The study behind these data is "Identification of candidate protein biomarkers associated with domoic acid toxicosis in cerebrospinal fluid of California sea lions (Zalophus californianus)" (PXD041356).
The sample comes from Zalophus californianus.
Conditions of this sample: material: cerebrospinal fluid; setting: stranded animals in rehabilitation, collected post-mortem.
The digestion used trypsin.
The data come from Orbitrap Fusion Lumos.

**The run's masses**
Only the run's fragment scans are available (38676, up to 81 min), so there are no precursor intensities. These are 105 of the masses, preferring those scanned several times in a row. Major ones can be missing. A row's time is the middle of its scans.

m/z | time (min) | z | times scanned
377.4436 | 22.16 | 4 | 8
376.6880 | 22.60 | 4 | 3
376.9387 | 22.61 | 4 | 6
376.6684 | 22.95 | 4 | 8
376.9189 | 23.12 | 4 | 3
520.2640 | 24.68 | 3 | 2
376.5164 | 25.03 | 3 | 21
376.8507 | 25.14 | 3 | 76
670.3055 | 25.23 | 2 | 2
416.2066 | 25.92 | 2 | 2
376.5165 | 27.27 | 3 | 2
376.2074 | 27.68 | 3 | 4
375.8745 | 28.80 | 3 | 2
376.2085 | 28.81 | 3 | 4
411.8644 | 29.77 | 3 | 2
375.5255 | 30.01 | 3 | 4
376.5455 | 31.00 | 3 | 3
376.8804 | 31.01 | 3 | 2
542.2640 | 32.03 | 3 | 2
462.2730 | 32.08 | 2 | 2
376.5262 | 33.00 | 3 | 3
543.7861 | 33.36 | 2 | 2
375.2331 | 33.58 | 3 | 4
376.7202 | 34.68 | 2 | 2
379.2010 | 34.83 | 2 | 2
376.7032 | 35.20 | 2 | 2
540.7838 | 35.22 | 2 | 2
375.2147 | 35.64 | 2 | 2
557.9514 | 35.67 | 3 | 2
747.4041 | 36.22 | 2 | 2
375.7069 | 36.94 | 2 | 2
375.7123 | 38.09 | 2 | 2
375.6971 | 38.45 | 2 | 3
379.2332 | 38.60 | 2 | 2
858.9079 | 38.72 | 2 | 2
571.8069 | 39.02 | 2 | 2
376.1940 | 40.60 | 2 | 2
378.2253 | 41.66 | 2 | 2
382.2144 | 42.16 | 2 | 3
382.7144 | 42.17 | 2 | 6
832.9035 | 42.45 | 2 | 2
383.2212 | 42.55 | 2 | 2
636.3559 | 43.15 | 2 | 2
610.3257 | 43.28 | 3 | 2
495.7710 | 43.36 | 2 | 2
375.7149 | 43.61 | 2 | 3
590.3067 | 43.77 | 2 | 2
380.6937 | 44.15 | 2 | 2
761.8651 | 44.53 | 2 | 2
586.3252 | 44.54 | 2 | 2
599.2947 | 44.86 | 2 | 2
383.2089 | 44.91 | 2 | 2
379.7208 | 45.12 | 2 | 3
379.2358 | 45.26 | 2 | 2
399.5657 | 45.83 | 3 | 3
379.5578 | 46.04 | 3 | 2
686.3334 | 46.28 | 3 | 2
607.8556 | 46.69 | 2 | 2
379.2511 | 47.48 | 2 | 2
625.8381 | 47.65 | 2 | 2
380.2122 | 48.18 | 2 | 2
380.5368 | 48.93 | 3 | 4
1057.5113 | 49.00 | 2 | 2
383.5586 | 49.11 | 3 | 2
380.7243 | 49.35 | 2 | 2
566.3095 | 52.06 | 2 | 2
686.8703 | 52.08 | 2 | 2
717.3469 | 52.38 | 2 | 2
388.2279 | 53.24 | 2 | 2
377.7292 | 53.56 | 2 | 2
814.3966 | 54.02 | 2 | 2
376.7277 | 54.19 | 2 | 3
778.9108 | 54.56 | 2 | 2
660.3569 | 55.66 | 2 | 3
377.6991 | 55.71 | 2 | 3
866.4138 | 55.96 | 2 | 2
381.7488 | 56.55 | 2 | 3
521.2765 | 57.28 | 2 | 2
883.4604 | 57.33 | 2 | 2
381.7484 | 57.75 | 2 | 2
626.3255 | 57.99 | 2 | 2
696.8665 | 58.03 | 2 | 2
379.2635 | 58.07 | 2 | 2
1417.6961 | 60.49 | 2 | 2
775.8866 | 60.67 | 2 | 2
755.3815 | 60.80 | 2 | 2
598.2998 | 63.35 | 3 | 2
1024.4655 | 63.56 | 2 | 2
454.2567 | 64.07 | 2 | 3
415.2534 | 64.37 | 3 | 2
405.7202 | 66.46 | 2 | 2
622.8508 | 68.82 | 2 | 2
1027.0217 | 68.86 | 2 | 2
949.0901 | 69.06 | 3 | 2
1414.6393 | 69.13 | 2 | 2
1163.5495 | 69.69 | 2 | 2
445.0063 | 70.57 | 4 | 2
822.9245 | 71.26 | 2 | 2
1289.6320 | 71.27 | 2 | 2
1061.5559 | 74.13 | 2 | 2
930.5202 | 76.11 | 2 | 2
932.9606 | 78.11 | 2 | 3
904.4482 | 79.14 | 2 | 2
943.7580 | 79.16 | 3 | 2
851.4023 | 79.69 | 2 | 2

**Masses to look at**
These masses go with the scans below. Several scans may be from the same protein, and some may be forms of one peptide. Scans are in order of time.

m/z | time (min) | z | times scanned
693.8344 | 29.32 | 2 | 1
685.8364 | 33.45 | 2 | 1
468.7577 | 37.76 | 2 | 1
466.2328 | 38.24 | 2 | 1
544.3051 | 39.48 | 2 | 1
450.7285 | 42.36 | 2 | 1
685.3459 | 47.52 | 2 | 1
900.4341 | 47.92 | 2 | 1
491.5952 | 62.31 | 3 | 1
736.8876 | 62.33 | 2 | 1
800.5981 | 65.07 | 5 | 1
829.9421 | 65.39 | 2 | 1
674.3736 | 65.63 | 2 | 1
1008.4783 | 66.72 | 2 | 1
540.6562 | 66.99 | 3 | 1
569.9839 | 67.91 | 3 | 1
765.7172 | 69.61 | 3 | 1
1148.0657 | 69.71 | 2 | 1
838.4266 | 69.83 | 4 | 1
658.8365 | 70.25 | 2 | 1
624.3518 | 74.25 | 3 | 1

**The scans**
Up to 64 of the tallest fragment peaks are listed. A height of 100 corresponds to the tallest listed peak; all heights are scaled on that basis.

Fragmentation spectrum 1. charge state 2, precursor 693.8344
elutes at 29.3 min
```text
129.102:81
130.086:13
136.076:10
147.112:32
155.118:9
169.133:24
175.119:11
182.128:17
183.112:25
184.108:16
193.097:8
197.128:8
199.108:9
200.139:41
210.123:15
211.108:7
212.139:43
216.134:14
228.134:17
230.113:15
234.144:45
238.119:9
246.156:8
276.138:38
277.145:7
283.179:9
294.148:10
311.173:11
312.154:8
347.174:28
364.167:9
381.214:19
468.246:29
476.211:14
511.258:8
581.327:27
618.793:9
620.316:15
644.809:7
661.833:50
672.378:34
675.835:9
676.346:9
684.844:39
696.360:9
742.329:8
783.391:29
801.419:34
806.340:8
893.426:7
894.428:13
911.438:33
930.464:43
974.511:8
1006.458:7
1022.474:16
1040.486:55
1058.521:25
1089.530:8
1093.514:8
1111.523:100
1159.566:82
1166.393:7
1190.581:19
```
Call: M[+15.9949]KAEQSDLSFSK
Posterior probability: 99%
Runners-up: none close
Assigned peaks:
129.102: y1-H2O
130.086: y1-NH3
147.112: y1
200.139: internal KA
212.139: b2-CH4SO
216.134: y2-H2O
234.144: y2
276.138: b2
347.174: b3
381.214: y3
468.246: y4
476.211: b4
581.327: y5
620.316: y11++
661.833: p-CH4SO++
696.360: y6
783.391: y7
806.340: b7
893.426: y8-H2O
894.428: y8-NH3
911.438: y8
1006.458: b9
1022.474: y9-H2O
1040.486: y9
1093.514: y10-H2O
1111.523: y10
Likely also present: QVTQEEGQQLAR/2 at m/z 693.85, with y1 175.119, b2 228.134, y2 246.156, y6 672.378, y7 801.419, y8 930.464, y9 1058.521, y10 1159.566

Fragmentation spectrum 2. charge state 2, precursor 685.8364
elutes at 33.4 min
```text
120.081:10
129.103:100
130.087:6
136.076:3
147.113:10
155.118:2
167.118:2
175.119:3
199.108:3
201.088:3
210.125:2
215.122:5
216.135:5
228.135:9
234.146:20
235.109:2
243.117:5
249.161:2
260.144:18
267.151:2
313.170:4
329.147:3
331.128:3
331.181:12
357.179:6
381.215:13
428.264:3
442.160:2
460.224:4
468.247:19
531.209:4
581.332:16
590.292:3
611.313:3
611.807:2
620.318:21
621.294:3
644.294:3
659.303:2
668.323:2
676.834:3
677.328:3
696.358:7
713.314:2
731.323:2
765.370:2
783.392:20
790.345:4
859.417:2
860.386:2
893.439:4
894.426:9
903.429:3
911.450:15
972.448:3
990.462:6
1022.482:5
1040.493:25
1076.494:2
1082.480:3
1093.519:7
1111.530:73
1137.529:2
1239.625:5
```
Relative to scan 1, the neutral mass is about 16.00 Da lighter. Recurring here: scan 1's y4, y5, y6, y7, y8, y9, y10 and y11++. Shifted by that mass: scan 1's b2 to 260.144, b3 to 331.181, b4 to 460.224, b7 to 790.345, b9 to 990.462.
Call: MKAEQSDLSFSK
Posterior probability: 99%
Runners-up: none close
Assigned peaks:
120.081: imm F
129.103: y1-H2O
130.087: y1-NH3
147.113: y1
201.088: internal AE
216.135: y2-H2O
234.146: y2
235.109: internal SF
243.117: b2-NH3
260.144: b2
313.170: b3-H2O
329.147: internal AEQ
331.128: internal QSD
331.181: b3
381.215: y3
460.224: b4
468.247: y4
581.332: y5
611.313: y11-H2O++
611.807: y11-NH3++
620.318: y11++
676.834: p-H2O++
677.328: p-NH3++
696.358: y6
783.392: y7
790.345: b7
893.439: y8-H2O
894.426: y8-NH3
903.429: b8
911.450: y8
972.448: b9-H2O
990.462: b9
1022.482: y9-H2O
1040.493: y9
1093.519: y10-H2O
1111.530: y10
1137.529: b10
1239.625: y11

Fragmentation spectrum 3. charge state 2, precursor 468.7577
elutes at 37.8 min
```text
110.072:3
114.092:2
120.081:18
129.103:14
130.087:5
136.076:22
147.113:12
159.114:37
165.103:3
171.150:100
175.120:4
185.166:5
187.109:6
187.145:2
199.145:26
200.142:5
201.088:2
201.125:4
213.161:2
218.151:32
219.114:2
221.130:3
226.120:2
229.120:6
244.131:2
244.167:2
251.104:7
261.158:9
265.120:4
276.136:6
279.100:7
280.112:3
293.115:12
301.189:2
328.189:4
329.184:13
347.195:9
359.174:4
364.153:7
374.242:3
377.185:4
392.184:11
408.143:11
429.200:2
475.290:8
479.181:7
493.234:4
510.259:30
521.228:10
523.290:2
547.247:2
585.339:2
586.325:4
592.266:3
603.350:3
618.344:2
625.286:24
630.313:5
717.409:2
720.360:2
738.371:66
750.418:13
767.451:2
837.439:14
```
Call: VVLDYEAK
Posterior probability: 99%
Runners-up: none close
Assigned peaks:
129.103: y1-H2O
130.087: y1-NH3
136.076: imm Y
147.113: y1
171.150: a2
185.166: internal VL-CO
199.145: b2
200.142: y2-H2O
201.088: internal EA
201.125: y2-NH3
213.161: internal VL
218.151: y2
229.120: internal LD
251.104: internal DY-CO
265.120: internal YE-CO
279.100: internal DY
293.115: internal YE
328.189: internal VLD
329.184: y3-H2O
347.195: y3
364.153: internal YEA
392.184: internal LDY
408.143: internal DYE
479.181: internal DYEA
493.234: y4-NH3
510.259: y4
521.228: internal LDYE
625.286: y5
720.360: y6-H2O
738.371: y6
837.439: y7
Likely also present: SVFQTINK/2 at m/z 468.76, with b2 187.109, y2 261.158, y3 374.242, y4 475.290, y5 603.350, y6 750.418

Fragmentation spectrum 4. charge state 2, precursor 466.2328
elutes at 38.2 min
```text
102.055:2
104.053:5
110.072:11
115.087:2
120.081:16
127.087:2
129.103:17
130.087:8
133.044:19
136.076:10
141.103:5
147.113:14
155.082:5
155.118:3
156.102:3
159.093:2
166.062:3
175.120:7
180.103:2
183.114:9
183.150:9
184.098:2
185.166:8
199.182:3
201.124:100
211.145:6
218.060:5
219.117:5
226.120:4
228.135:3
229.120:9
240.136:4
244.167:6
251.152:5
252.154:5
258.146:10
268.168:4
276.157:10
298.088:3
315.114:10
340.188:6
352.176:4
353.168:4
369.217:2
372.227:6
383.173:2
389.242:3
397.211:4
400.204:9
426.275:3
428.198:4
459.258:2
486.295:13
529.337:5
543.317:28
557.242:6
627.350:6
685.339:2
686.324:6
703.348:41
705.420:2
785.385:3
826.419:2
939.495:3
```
Call: DLC[+57.0215]GPLEK
Posterior probability: 99%
Runners-up: none close
Assigned peaks:
102.055: imm E
127.087: internal GP-CO
129.103: y1-H2O
130.087: y1-NH3
133.044: imm C(cam)
147.113: y1
155.082: internal GP
183.150: internal PL-CO
201.124: a2
211.145: internal PL
218.060: internal C[+57.0215]G
229.120: b2
258.146: y2-H2O
268.168: internal GPL
276.157: y2
315.114: internal C[+57.0215]GP
340.188: internal PLE
352.176: y6++
389.242: y3
397.211: internal GPLE
400.204: y7-NH3++
428.198: internal LC[+57.0215]GP
486.295: y4
543.317: y5
685.339: y6-H2O
686.324: y6-NH3
703.348: y6
Likely also present: SKPIPIMPASPQK/3 at m/z 465.27, with y3 372.227, b4 426.275, y4 459.258, y6 627.350

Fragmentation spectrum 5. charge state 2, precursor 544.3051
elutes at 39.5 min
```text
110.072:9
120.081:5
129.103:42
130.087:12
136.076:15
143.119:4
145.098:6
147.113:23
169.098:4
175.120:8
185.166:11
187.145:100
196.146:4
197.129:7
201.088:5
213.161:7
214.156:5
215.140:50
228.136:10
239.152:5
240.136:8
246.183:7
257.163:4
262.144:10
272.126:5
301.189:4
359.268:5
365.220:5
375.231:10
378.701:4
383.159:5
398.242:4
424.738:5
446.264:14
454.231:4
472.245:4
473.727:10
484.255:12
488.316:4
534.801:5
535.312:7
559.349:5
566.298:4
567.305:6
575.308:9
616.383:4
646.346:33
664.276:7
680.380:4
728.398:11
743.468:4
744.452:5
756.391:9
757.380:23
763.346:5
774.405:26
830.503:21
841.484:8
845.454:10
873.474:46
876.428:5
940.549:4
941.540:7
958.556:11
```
Call: TLVQAEALDK
Posterior probability: 99%
Runners-up: none close
Assigned peaks:
129.103: y1-H2O
130.087: y1-NH3
147.113: y1
185.166: internal LV-CO
187.145: a2
197.129: b2-H2O
201.088: internal AE
213.161: internal LV
215.140: b2
228.136: internal VQ
262.144: y2
272.126: internal AEA
375.231: y3
378.701: y7-H2O++
446.264: y4
575.308: y5
646.346: y6
756.391: y7-H2O
757.380: y7-NH3
774.405: y7
873.474: y8
Likely also present: KQSALAELVK/2 at m/z 543.83, with y2 246.183, b2 257.163, y3 359.268, y5 559.349, b7 728.398, y7 743.468, y8 830.503, b8 841.484, b9 940.549

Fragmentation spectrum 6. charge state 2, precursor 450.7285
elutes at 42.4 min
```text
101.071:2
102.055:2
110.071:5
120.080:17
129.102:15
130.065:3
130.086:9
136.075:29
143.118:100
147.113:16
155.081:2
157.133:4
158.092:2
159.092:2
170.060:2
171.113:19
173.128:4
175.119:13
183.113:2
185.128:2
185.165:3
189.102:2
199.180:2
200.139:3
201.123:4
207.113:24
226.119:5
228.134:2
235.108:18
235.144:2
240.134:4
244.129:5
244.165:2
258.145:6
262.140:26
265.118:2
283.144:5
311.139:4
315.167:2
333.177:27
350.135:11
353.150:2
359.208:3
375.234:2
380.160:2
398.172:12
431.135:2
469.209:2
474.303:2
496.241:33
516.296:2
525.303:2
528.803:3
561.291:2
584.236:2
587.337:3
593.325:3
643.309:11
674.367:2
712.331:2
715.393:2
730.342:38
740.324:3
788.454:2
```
Call: GLSFYADK
Posterior probability: 99%
Runners-up: none close
Assigned peaks:
120.080: imm F
129.102: y1-H2O
130.086: y1-NH3
136.075: imm Y
143.118: a2
147.113: y1
171.113: b2
173.128: internal LS-CO
183.113: internal LS-H2O
201.123: internal LS
207.113: internal SF-CO
235.108: internal SF
240.134: b3-H2O
244.129: y2-H2O
258.145: b3
262.140: y2
283.144: internal FY-CO
311.139: internal FY
315.167: y3-H2O
333.177: y3
350.135: internal YAD
380.160: internal SFY-H2O
398.172: internal SFY
469.209: internal SFYA
496.241: y4
643.309: y5
712.331: y6-H2O
730.342: y6

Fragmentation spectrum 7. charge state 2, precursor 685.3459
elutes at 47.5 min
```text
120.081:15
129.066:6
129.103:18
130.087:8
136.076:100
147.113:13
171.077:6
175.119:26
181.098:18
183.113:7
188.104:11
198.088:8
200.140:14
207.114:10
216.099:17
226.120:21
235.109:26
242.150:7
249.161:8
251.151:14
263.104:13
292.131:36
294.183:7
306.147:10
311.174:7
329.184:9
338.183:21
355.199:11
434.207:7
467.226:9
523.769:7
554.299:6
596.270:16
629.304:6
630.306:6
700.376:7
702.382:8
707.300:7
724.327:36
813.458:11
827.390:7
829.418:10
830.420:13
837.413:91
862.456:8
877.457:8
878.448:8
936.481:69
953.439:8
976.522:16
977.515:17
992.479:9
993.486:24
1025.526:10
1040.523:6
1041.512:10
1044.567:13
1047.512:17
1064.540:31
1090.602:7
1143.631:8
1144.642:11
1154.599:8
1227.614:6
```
Call: AAYQVLQEEYR
Posterior probability: 99%
Runners-up: none close
Assigned peaks:
136.076: imm Y
175.119: y1
207.114: internal AY-CO
235.109: internal AY
242.150: internal LQ
292.131: internal YQ
306.147: b3
338.183: y2
434.207: b4
467.226: y3
523.769: y8-H2O++
596.270: y4
707.300: y5-NH3
724.327: y5
837.413: y6
936.481: y7
1047.512: y8-NH3
1064.540: y8
1227.614: y9

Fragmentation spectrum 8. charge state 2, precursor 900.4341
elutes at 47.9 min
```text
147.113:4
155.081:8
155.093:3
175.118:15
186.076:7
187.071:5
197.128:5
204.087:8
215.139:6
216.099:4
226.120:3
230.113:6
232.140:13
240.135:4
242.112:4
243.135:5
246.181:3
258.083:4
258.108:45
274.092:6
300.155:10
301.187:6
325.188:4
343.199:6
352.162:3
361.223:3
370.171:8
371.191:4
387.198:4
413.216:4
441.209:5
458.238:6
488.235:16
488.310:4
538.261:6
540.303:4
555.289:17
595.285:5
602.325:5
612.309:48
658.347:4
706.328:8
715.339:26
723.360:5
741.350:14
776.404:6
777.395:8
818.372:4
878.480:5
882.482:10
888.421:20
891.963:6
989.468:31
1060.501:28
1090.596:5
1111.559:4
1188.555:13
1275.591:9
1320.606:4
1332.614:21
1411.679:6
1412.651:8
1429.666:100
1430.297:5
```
Call: AGELPGSQATFEGPPEGR
Posterior probability: 99%
Runners-up: none close
Assigned peaks:
155.081: internal PG
175.118: y1
187.071: internal GE
215.139: internal EL-CO
216.099: internal SQ
230.113: a3
232.140: y2
242.112: internal PGS
243.135: internal EL
258.108: b3
300.155: internal GEL
343.199: a4
370.171: internal PGSQ
371.191: b4
441.209: y4-NH3
458.238: y4
538.261: y5-NH3
555.289: y5
595.285: y6-NH3
706.328: y14-H2O++
715.339: y14++
741.350: y7
888.421: y8
989.468: y9
1060.501: y10
1188.555: b12
1275.591: y12
1332.614: y13
1411.679: y14-H2O
1412.651: y14-NH3
1429.666: y14

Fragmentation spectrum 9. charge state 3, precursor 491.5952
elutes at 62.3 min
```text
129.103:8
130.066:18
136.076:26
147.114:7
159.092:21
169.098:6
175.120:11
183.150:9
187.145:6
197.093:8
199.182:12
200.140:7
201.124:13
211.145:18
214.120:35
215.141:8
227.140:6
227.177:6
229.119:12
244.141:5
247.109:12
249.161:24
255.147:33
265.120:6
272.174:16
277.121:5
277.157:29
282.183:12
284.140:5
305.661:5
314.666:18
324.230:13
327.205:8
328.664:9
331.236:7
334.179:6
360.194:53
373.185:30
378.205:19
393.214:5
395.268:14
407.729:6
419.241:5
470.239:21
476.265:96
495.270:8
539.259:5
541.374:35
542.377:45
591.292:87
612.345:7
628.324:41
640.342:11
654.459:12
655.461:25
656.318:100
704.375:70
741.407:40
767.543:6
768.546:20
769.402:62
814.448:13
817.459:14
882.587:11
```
Call: RSEPWLLDGFPR
Posterior probability: 99%
Runners-up: none close
Assigned peaks:
159.092: imm W
175.120: y1
199.182: internal LL-CO
201.124: internal LD-CO
227.177: internal LL
229.119: internal LD
244.141: b2
255.147: y2-NH3
272.174: y2
284.140: internal PW
328.664: b5++
373.185: b3
419.241: y3
470.239: b4
476.265: y4
591.292: y5
628.324: a5
656.318: b5
704.375: y6
741.407: a6
769.402: b6
817.459: y7

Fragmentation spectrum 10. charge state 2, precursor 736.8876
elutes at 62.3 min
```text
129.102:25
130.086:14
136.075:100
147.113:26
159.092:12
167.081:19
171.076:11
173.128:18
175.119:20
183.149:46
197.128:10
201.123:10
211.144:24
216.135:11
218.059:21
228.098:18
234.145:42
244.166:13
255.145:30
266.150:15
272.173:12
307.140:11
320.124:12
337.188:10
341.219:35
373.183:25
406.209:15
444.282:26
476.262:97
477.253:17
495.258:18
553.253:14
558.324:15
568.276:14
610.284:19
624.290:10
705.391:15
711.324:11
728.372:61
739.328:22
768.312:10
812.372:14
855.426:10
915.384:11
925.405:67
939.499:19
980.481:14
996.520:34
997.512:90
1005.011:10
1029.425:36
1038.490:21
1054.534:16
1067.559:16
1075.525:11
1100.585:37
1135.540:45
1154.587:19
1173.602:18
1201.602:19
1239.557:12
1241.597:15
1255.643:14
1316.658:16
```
Same neutral mass as scan 9, at another charge and at about the same time. Recurring here: scan 9's b3, y1, y2 and y4.
Call: RSEPWLLDGFPR
Posterior probability: 99%
Runners-up: none close
Assigned peaks:
159.092: imm W
175.119: y1
255.145: y2-NH3
272.173: y2
320.124: internal DGF
373.183: b3
476.262: y4
728.372: p-NH3++
980.481: b8-NH3
997.512: b8
1054.534: b9
1100.585: y9
1173.602: a10
1201.602: b10
1316.658: y11
Likely also present: SSYPIWEDFNSK/2 at m/z 736.84, with y1 147.113, y2 234.145, y4 495.258, y5 610.284, y6 739.328, y7 925.405, y8 1038.490, y9 1135.540

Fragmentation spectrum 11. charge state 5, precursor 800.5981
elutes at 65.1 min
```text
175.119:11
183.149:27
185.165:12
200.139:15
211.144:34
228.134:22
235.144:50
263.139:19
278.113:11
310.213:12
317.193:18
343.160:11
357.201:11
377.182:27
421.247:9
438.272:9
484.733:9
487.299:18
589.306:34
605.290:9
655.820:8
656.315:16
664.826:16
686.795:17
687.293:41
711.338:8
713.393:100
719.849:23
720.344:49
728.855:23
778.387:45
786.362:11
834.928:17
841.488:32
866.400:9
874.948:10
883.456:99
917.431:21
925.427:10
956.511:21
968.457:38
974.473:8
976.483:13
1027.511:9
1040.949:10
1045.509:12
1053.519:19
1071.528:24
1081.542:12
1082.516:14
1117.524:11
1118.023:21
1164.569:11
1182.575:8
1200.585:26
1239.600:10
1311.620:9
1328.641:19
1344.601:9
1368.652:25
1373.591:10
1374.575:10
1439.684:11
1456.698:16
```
Call: VYNLDFNPPHVHGIDDITGEPLVQQEDDKPEAVAAR
Posterior probability: 99%
Runners-up: none close
Assigned peaks:
175.119: y1
183.149: internal PL-CO
200.139: internal NL-CO
211.144: internal PL
228.134: internal NL
235.144: a2
263.139: b2
278.113: internal YN
310.213: internal PLV
317.193: y3
343.160: internal NLD
357.201: y7++
377.182: b3
421.247: y8++
438.272: internal PLVQ
487.299: y5
589.306: y16+++
605.290: b5
655.820: y12-H2O++
656.315: y12-NH3++
664.826: y12++
713.393: y7
719.849: y13-H2O++
720.344: y13-NH3++
728.855: y13++
778.387: y14++
834.928: y15++
841.488: y8
866.400: b7
874.948: y16-NH3++
883.456: y16++
917.431: b16++
956.511: y9
976.483: y18++
1053.519: y10-H2O
1071.528: y10
1117.524: b20++
1118.023: b20++ iso1
1182.575: y11-H2O
1200.585: y11
1311.620: y12-NH3
1328.641: y12
1439.684: y13-NH3
1456.698: y13

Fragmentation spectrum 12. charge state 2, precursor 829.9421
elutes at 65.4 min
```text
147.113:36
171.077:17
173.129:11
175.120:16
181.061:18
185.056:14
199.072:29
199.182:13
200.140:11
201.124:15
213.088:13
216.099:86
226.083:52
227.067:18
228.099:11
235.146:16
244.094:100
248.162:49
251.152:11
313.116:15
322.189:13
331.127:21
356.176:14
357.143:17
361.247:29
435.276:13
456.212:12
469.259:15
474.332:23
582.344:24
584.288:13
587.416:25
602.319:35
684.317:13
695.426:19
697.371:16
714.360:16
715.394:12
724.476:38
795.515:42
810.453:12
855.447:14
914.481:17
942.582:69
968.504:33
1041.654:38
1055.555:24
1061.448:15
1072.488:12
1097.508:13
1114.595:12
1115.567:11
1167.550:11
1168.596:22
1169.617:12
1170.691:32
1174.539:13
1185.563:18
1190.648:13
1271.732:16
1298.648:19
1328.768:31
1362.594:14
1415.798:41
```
Call: NESGTEVFAHLLLTK
Posterior probability: 99%
Runners-up: none close
Assigned peaks:
147.113: y1
216.099: a2
226.083: b2-H2O
227.067: b2-NH3
244.094: b2
248.162: y2
251.152: internal HL
313.116: b3-H2O
322.189: internal AHL
331.127: b3
356.176: internal FAH
361.247: y3
435.276: internal AHLL
469.259: internal FAHL
474.332: y4
587.416: y5
697.371: b13-H2O++
724.476: y6
795.515: y7
942.582: y8
1041.654: y9
1167.550: b11-H2O
1170.691: y10
1185.563: b11
1271.732: y11
1298.648: b12
1328.768: y12
1415.798: y13

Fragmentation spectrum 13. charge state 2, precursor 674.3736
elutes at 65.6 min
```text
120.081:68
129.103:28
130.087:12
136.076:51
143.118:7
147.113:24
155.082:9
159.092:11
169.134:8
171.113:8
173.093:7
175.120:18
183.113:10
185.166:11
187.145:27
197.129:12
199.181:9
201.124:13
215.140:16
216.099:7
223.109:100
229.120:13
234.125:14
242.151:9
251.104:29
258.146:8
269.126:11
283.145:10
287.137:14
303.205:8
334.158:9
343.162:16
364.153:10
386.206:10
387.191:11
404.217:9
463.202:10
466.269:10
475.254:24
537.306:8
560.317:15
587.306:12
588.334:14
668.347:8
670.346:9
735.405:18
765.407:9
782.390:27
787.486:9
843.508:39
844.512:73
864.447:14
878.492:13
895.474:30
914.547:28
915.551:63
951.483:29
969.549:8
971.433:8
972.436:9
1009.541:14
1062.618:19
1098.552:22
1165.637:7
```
Call: ATNFAGILSQGLR
Posterior probability: 99%
Runners-up: none close
Assigned peaks:
120.081: imm F
155.082: b2-H2O
173.093: b2
175.120: y1
269.126: b3-H2O
287.137: b3
560.317: y5
588.334: y11++
843.508: y8
914.547: y9

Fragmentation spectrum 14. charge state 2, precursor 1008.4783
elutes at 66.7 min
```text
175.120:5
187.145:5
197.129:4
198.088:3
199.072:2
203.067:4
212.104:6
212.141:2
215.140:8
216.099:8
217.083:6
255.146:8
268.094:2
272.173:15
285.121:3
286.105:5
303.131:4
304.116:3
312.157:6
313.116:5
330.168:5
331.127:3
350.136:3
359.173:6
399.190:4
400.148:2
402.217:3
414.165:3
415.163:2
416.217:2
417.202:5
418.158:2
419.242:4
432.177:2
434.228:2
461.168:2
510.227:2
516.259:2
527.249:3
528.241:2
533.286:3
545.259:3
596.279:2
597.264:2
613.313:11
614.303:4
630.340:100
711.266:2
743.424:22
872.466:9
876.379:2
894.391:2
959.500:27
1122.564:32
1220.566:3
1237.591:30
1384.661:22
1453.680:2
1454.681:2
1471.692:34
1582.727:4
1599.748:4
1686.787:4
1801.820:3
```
Call: LTDSQSFDYSEIPNFPR
Posterior probability: 99%
Runners-up: none close
Assigned peaks:
175.120: y1
187.145: a2
197.129: b2-H2O
198.088: internal SQ-H2O
199.072: internal TD-H2O
203.067: internal DS
212.104: internal PN
215.140: b2
216.099: internal SQ
217.083: internal TD
255.146: y2-NH3
272.173: y2
285.121: internal SQS-H2O
286.105: internal TDS-H2O
303.131: internal SQS
304.116: internal TDS
312.157: b3-H2O
313.116: internal DSQ-H2O
330.168: b3
331.127: internal DSQ
350.136: internal SFD
359.173: internal PNF
399.190: b4-H2O
402.217: y3-NH3
417.202: b4
418.158: internal DSQS
419.242: y3
432.177: internal TDSQ
516.259: y4-NH3
527.249: b5-H2O
533.286: y4
545.259: b5
613.313: y5-NH3
630.340: y5
743.424: y6
872.466: y7
876.379: b8-H2O
894.391: b8
959.500: y8
1122.564: y9
1220.566: y10-NH3
1237.591: y10
1384.661: y11
1453.680: y12-H2O
1454.681: y12-H2O iso1
1471.692: y12
1582.727: y13-NH3
1599.748: y13
1686.787: y14
1801.820: y15

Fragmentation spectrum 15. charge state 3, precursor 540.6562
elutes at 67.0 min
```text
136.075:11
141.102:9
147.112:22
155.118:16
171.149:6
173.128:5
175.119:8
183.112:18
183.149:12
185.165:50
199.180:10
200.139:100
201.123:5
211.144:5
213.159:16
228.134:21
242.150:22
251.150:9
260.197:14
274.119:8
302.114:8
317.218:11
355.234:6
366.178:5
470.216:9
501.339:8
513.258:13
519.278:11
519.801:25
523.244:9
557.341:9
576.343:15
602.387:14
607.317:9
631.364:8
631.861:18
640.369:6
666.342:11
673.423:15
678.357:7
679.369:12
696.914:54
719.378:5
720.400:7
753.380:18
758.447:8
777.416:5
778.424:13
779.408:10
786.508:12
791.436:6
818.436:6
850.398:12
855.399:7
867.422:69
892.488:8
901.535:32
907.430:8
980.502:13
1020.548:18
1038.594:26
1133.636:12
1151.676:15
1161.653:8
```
Call: NILQLHDLATGALLK
Posterior probability: 99%
Runners-up: none close
Assigned peaks:
147.112: y1
200.139: a2
228.134: b2
242.150: internal LQ
251.150: internal LH
260.197: y2
355.234: internal ILQ
366.178: internal LHD
501.339: y5
519.801: y10++
576.343: y11++
602.387: y6
631.364: y12-H2O++
631.861: y12-NH3++
640.369: y12++
673.423: y7
696.914: y13++
786.508: y8
901.535: y9
1038.594: y10
1151.676: y11

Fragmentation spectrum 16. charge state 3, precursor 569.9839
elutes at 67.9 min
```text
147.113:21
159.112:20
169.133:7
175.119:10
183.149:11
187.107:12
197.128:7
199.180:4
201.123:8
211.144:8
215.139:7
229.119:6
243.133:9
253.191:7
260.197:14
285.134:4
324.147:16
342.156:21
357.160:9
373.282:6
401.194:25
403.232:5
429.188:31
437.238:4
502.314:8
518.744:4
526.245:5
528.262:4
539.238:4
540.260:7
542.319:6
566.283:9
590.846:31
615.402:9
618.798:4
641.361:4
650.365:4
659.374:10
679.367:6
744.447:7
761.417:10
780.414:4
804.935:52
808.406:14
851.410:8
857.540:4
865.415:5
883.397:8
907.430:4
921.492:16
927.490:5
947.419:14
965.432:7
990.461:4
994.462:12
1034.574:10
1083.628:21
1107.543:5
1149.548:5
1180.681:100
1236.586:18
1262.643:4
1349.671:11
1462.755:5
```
Call: VSGFHPPEIEIELLK
Posterior probability: 99%
Runners-up: none close
Assigned peaks:
147.113: y1
159.112: a2
187.107: b2
215.139: internal EI-CO
243.133: internal EI
260.197: y2
285.134: internal FH
342.156: internal GFH
373.282: y3
429.188: internal SGFH
437.238: internal PPEI
528.262: b5
542.319: y9++
566.283: internal PPEIE
590.846: y10++
615.402: y5
650.365: y11-H2O++
659.374: y11++
679.367: internal PPEIEI
744.447: y6
761.417: y13++
804.935: y14++
851.410: b8
857.540: y7
1083.628: y9
1180.681: y10

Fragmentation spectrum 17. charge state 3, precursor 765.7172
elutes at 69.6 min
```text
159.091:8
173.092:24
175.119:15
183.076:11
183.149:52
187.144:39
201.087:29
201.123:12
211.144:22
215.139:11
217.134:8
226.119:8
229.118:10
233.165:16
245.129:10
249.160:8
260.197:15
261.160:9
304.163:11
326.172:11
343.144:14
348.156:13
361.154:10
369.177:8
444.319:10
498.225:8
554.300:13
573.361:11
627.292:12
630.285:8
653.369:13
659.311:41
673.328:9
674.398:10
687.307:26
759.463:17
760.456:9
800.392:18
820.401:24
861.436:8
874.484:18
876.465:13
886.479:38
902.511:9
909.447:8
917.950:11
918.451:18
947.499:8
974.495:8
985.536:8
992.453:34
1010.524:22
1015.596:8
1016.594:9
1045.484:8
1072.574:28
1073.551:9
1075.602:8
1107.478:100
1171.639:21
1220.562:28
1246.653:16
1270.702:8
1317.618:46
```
Call: DHINFPGFSGVNPLIGPNDER
Posterior probability: 90%
Runners-up: none close
Assigned peaks:
175.119: y1
304.163: y2
627.292: b5
630.285: y5
687.307: y6
800.392: y7
1010.524: y9
Likely also present: EAFLNTEDKGDSLDSVEALIK/3 at m/z 765.38, with b2 201.087, y2 260.197, b3 348.156, y4 444.319, y5 573.361, y7 759.463, y8 874.484, y12 1246.653

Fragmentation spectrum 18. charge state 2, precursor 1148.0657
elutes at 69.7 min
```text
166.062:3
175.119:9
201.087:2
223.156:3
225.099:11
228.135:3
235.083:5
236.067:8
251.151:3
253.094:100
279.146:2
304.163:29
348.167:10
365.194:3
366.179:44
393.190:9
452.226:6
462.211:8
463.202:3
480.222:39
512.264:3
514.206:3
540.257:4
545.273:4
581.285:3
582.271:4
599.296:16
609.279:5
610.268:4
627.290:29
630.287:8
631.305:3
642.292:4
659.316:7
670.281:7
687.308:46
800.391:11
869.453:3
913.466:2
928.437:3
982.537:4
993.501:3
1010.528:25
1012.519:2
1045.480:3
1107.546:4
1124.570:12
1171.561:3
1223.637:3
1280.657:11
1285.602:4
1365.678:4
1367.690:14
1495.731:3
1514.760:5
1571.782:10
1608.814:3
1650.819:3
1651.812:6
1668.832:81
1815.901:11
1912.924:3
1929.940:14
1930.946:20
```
Same neutral mass as scan 17, in a different charge state and at about the same time. Recurring here: that scan's b5, y1, y2, y5, y6, y7 and y9.
Call: DHINFPGFSGVNPLIGPNDER
Posterior probability: 99%
Runners-up: none close
Assigned peaks:
175.119: y1
223.156: internal HI-CO
225.099: a2
228.135: internal IN
235.083: b2-H2O
251.151: internal HI
253.094: b2
304.163: y2
348.167: b3-H2O
365.194: internal HIN
366.179: b3
452.226: a4
462.211: b4-H2O
463.202: b4-NH3
480.222: b4
512.264: internal HINF
545.273: internal PGFSGV
599.296: a5
609.279: b5-H2O
610.268: b5-NH3
627.290: b5
630.287: y5
670.281: y6-NH3
687.308: y6
800.391: y7
913.466: y8
928.437: b8
993.501: y9-NH3
1010.528: y9
1107.546: y10-NH3
1124.570: y10
1171.561: b11
1223.637: y11
1280.657: y12
1285.602: b12
1367.690: y13
1495.731: b14
1514.760: y14
1571.782: y15
1608.814: b15
1650.819: y16-H2O
1651.812: y16-NH3
1668.832: y16
1815.901: y17
1912.924: y18-NH3
1929.940: y18
1930.946: y18 iso1

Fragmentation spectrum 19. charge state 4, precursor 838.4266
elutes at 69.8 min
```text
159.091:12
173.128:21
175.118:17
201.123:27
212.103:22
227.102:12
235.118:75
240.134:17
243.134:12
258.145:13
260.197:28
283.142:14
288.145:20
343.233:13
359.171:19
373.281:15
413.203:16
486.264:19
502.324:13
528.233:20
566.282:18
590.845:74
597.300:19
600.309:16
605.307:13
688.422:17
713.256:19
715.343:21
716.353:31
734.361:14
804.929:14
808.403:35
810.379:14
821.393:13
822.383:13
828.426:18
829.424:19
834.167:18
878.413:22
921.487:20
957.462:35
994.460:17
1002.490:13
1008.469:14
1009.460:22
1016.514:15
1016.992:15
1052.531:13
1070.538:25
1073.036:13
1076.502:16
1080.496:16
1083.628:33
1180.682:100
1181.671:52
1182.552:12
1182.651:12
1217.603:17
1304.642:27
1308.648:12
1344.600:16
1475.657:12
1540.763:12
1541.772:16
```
Call: HPAENGKPNFLNC[+57.0215]YVSGFHPPEIEIELLK at M+1
Posterior probability: 90%
Runners-up: none close
Assigned peaks:
235.118: b2
260.197: y2
288.145: b3-H2O
359.171: b7-NH3++
373.281: y3
502.324: y4
566.282: internal PPEIE
590.845: y10++
597.300: internal PAENGK
716.353: b7-H2O
734.361: b7
804.929: y14++
1073.036: y18++
1076.502: b19-H2O++
1083.628: y9
1180.682: y10
1182.552: b21++

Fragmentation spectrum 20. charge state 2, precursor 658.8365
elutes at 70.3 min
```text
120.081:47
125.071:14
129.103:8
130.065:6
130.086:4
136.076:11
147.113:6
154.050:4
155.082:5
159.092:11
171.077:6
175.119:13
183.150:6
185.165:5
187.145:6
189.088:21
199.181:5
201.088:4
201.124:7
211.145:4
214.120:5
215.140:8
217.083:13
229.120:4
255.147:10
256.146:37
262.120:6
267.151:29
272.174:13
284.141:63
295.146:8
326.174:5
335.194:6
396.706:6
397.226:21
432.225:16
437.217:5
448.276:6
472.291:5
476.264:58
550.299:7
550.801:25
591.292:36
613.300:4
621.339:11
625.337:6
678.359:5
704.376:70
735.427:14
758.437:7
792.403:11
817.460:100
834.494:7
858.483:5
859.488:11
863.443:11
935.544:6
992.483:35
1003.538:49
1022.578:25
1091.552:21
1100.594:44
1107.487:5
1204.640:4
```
Against scan 10, this peptide measures about 156.10 Da lighter. Recurring here: that scan's y1, y2, y4 and y9. Moved by the same mass: scan 10's b3 to 217.083 (b2 here).
Call: SEPWLLDGFPR
Posterior probability: 99%
Runners-up: none close
Assigned peaks:
120.081: imm F
159.092: imm W
175.119: y1
189.088: a2
201.124: internal LD-CO
217.083: b2
229.120: internal LD
255.147: y2-NH3
256.146: internal PW-CO
272.174: y2
284.141: internal PW
397.226: internal PWL
476.264: y4
550.801: y9++
591.292: y5
613.300: b5
625.337: internal PWLLD
704.376: y6
817.460: y7
1003.538: y8
1100.594: y9

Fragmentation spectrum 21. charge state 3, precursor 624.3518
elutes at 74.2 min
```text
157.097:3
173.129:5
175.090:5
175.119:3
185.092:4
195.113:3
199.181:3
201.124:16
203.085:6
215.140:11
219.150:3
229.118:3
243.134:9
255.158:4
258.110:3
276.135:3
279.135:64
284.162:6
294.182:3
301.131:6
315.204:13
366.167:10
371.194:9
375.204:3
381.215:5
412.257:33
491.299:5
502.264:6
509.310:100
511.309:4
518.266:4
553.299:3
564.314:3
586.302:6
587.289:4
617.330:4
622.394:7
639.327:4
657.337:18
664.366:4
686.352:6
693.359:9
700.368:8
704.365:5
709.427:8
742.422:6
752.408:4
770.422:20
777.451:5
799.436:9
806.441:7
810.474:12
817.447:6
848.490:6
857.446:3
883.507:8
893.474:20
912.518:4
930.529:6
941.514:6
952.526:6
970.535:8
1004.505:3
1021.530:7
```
Call: LEQFVSILMTSIPPPAK
Posterior probability: 99%
Runners-up: none close
Assigned peaks:
195.113: internal PP
201.124: y2-NH3
215.140: a2
243.134: b2
255.158: y5++
258.110: internal EQ
276.135: internal QF
315.204: y3
371.194: b3
375.204: internal QFV
412.257: y4
509.310: y5
518.266: b4
617.330: b5
622.394: y6
686.352: b6-H2O
704.365: b6
709.427: y7
742.422: y14-NH3++
799.436: b7-H2O
806.441: y15-NH3++
810.474: y8
817.447: b7
912.518: b8-H2O
930.529: b8
941.514: y9

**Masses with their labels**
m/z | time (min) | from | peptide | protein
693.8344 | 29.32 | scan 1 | M[+15.9949]KAEQSDLSFSK | B2M
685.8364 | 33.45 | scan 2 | MKAEQSDLSFSK | B2M
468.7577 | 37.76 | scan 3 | VVLDYEAK | Purine nucleoside phosphorylase (A0A6J2BCK2)
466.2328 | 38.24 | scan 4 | DLC[+57.0215]GPLEK | ORM1
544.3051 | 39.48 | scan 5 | TLVQAEALDK | AK4
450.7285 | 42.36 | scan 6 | GLSFYADK | ORM1
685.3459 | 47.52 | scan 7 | AAYQVLQEEYR | SLC13A5
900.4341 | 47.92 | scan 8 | AGELPGSQATFEGPPEGR | SLC13A5
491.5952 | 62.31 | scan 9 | RSEPWLLDGFPR | AK4
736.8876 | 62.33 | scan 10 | RSEPWLLDGFPR | AK4
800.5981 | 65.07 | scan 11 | VYNLDFNPPHVHGIDDITGEPLVQQEDDKPEAVAAR | AK4
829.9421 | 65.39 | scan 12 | NESGTEVFAHLLLTK | ORM1
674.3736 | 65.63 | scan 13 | ATNFAGILSQGLR | PARP1
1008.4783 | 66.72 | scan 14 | LTDSQSFDYSEIPNFPR | Purine nucleoside phosphorylase (A0A6J2BCK2)
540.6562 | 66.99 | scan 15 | NILQLHDLATGALLK | Prolyl endopeptidase (A0A6J2DRP4)
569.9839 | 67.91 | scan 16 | VSGFHPPEIEIELLK | B2M
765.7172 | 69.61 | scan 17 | DHINFPGFSGVNPLIGPNDER | Purine nucleoside phosphorylase (A0A6J2BCK2)
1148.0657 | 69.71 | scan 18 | DHINFPGFSGVNPLIGPNDER | Purine nucleoside phosphorylase (A0A6J2BCK2)
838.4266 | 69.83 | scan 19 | HPAENGKPNFLNC[+57.0215]YVSGFHPPEIEIELLK at M+1 | B2M
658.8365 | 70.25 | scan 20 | SEPWLLDGFPR | AK4
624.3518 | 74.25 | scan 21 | LEQFVSILMTSIPPPAK | Purine nucleoside phosphorylase (A0A6J2BCK2)

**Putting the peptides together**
- Scans 1, 2, 16 and 19: 3 peptides of Beta-2-microglobulin (B2M, A0A6J2BCI3). These scans cover residues 33-61 and 66-77 of its 118 residues.
- Scans 3, 14, 17, 18 and 21: 4 peptides of Purine nucleoside phosphorylase (LOC113909992, A0A6J2BCK2). These scans cover residues 42-58, 134-154, 245-252 and 271-287 of its 289 residues.
- Scans 4, 6 and 12: 3 peptides of Alpha-1-acid glycoprotein (ORM1, A0A6J2EPK7). These scans cover residues 110-124, 142-149 and 182-189 of its 206 residues.
- Scans 5, 9, 10, 11 and 20: 4 peptides of Adenylate kinase 4, mitochondrial (AK4, A0A6J2ED63). These scans cover residues 81-102 and 135-170 of its 223 residues.
- Scans 7 and 8: 2 peptides of Solute carrier family 13 member 5 isoform X1 (SLC13A5, A0A6J2B0Q9). These scans cover residues 181-198 and 300-310 of its 571 residues.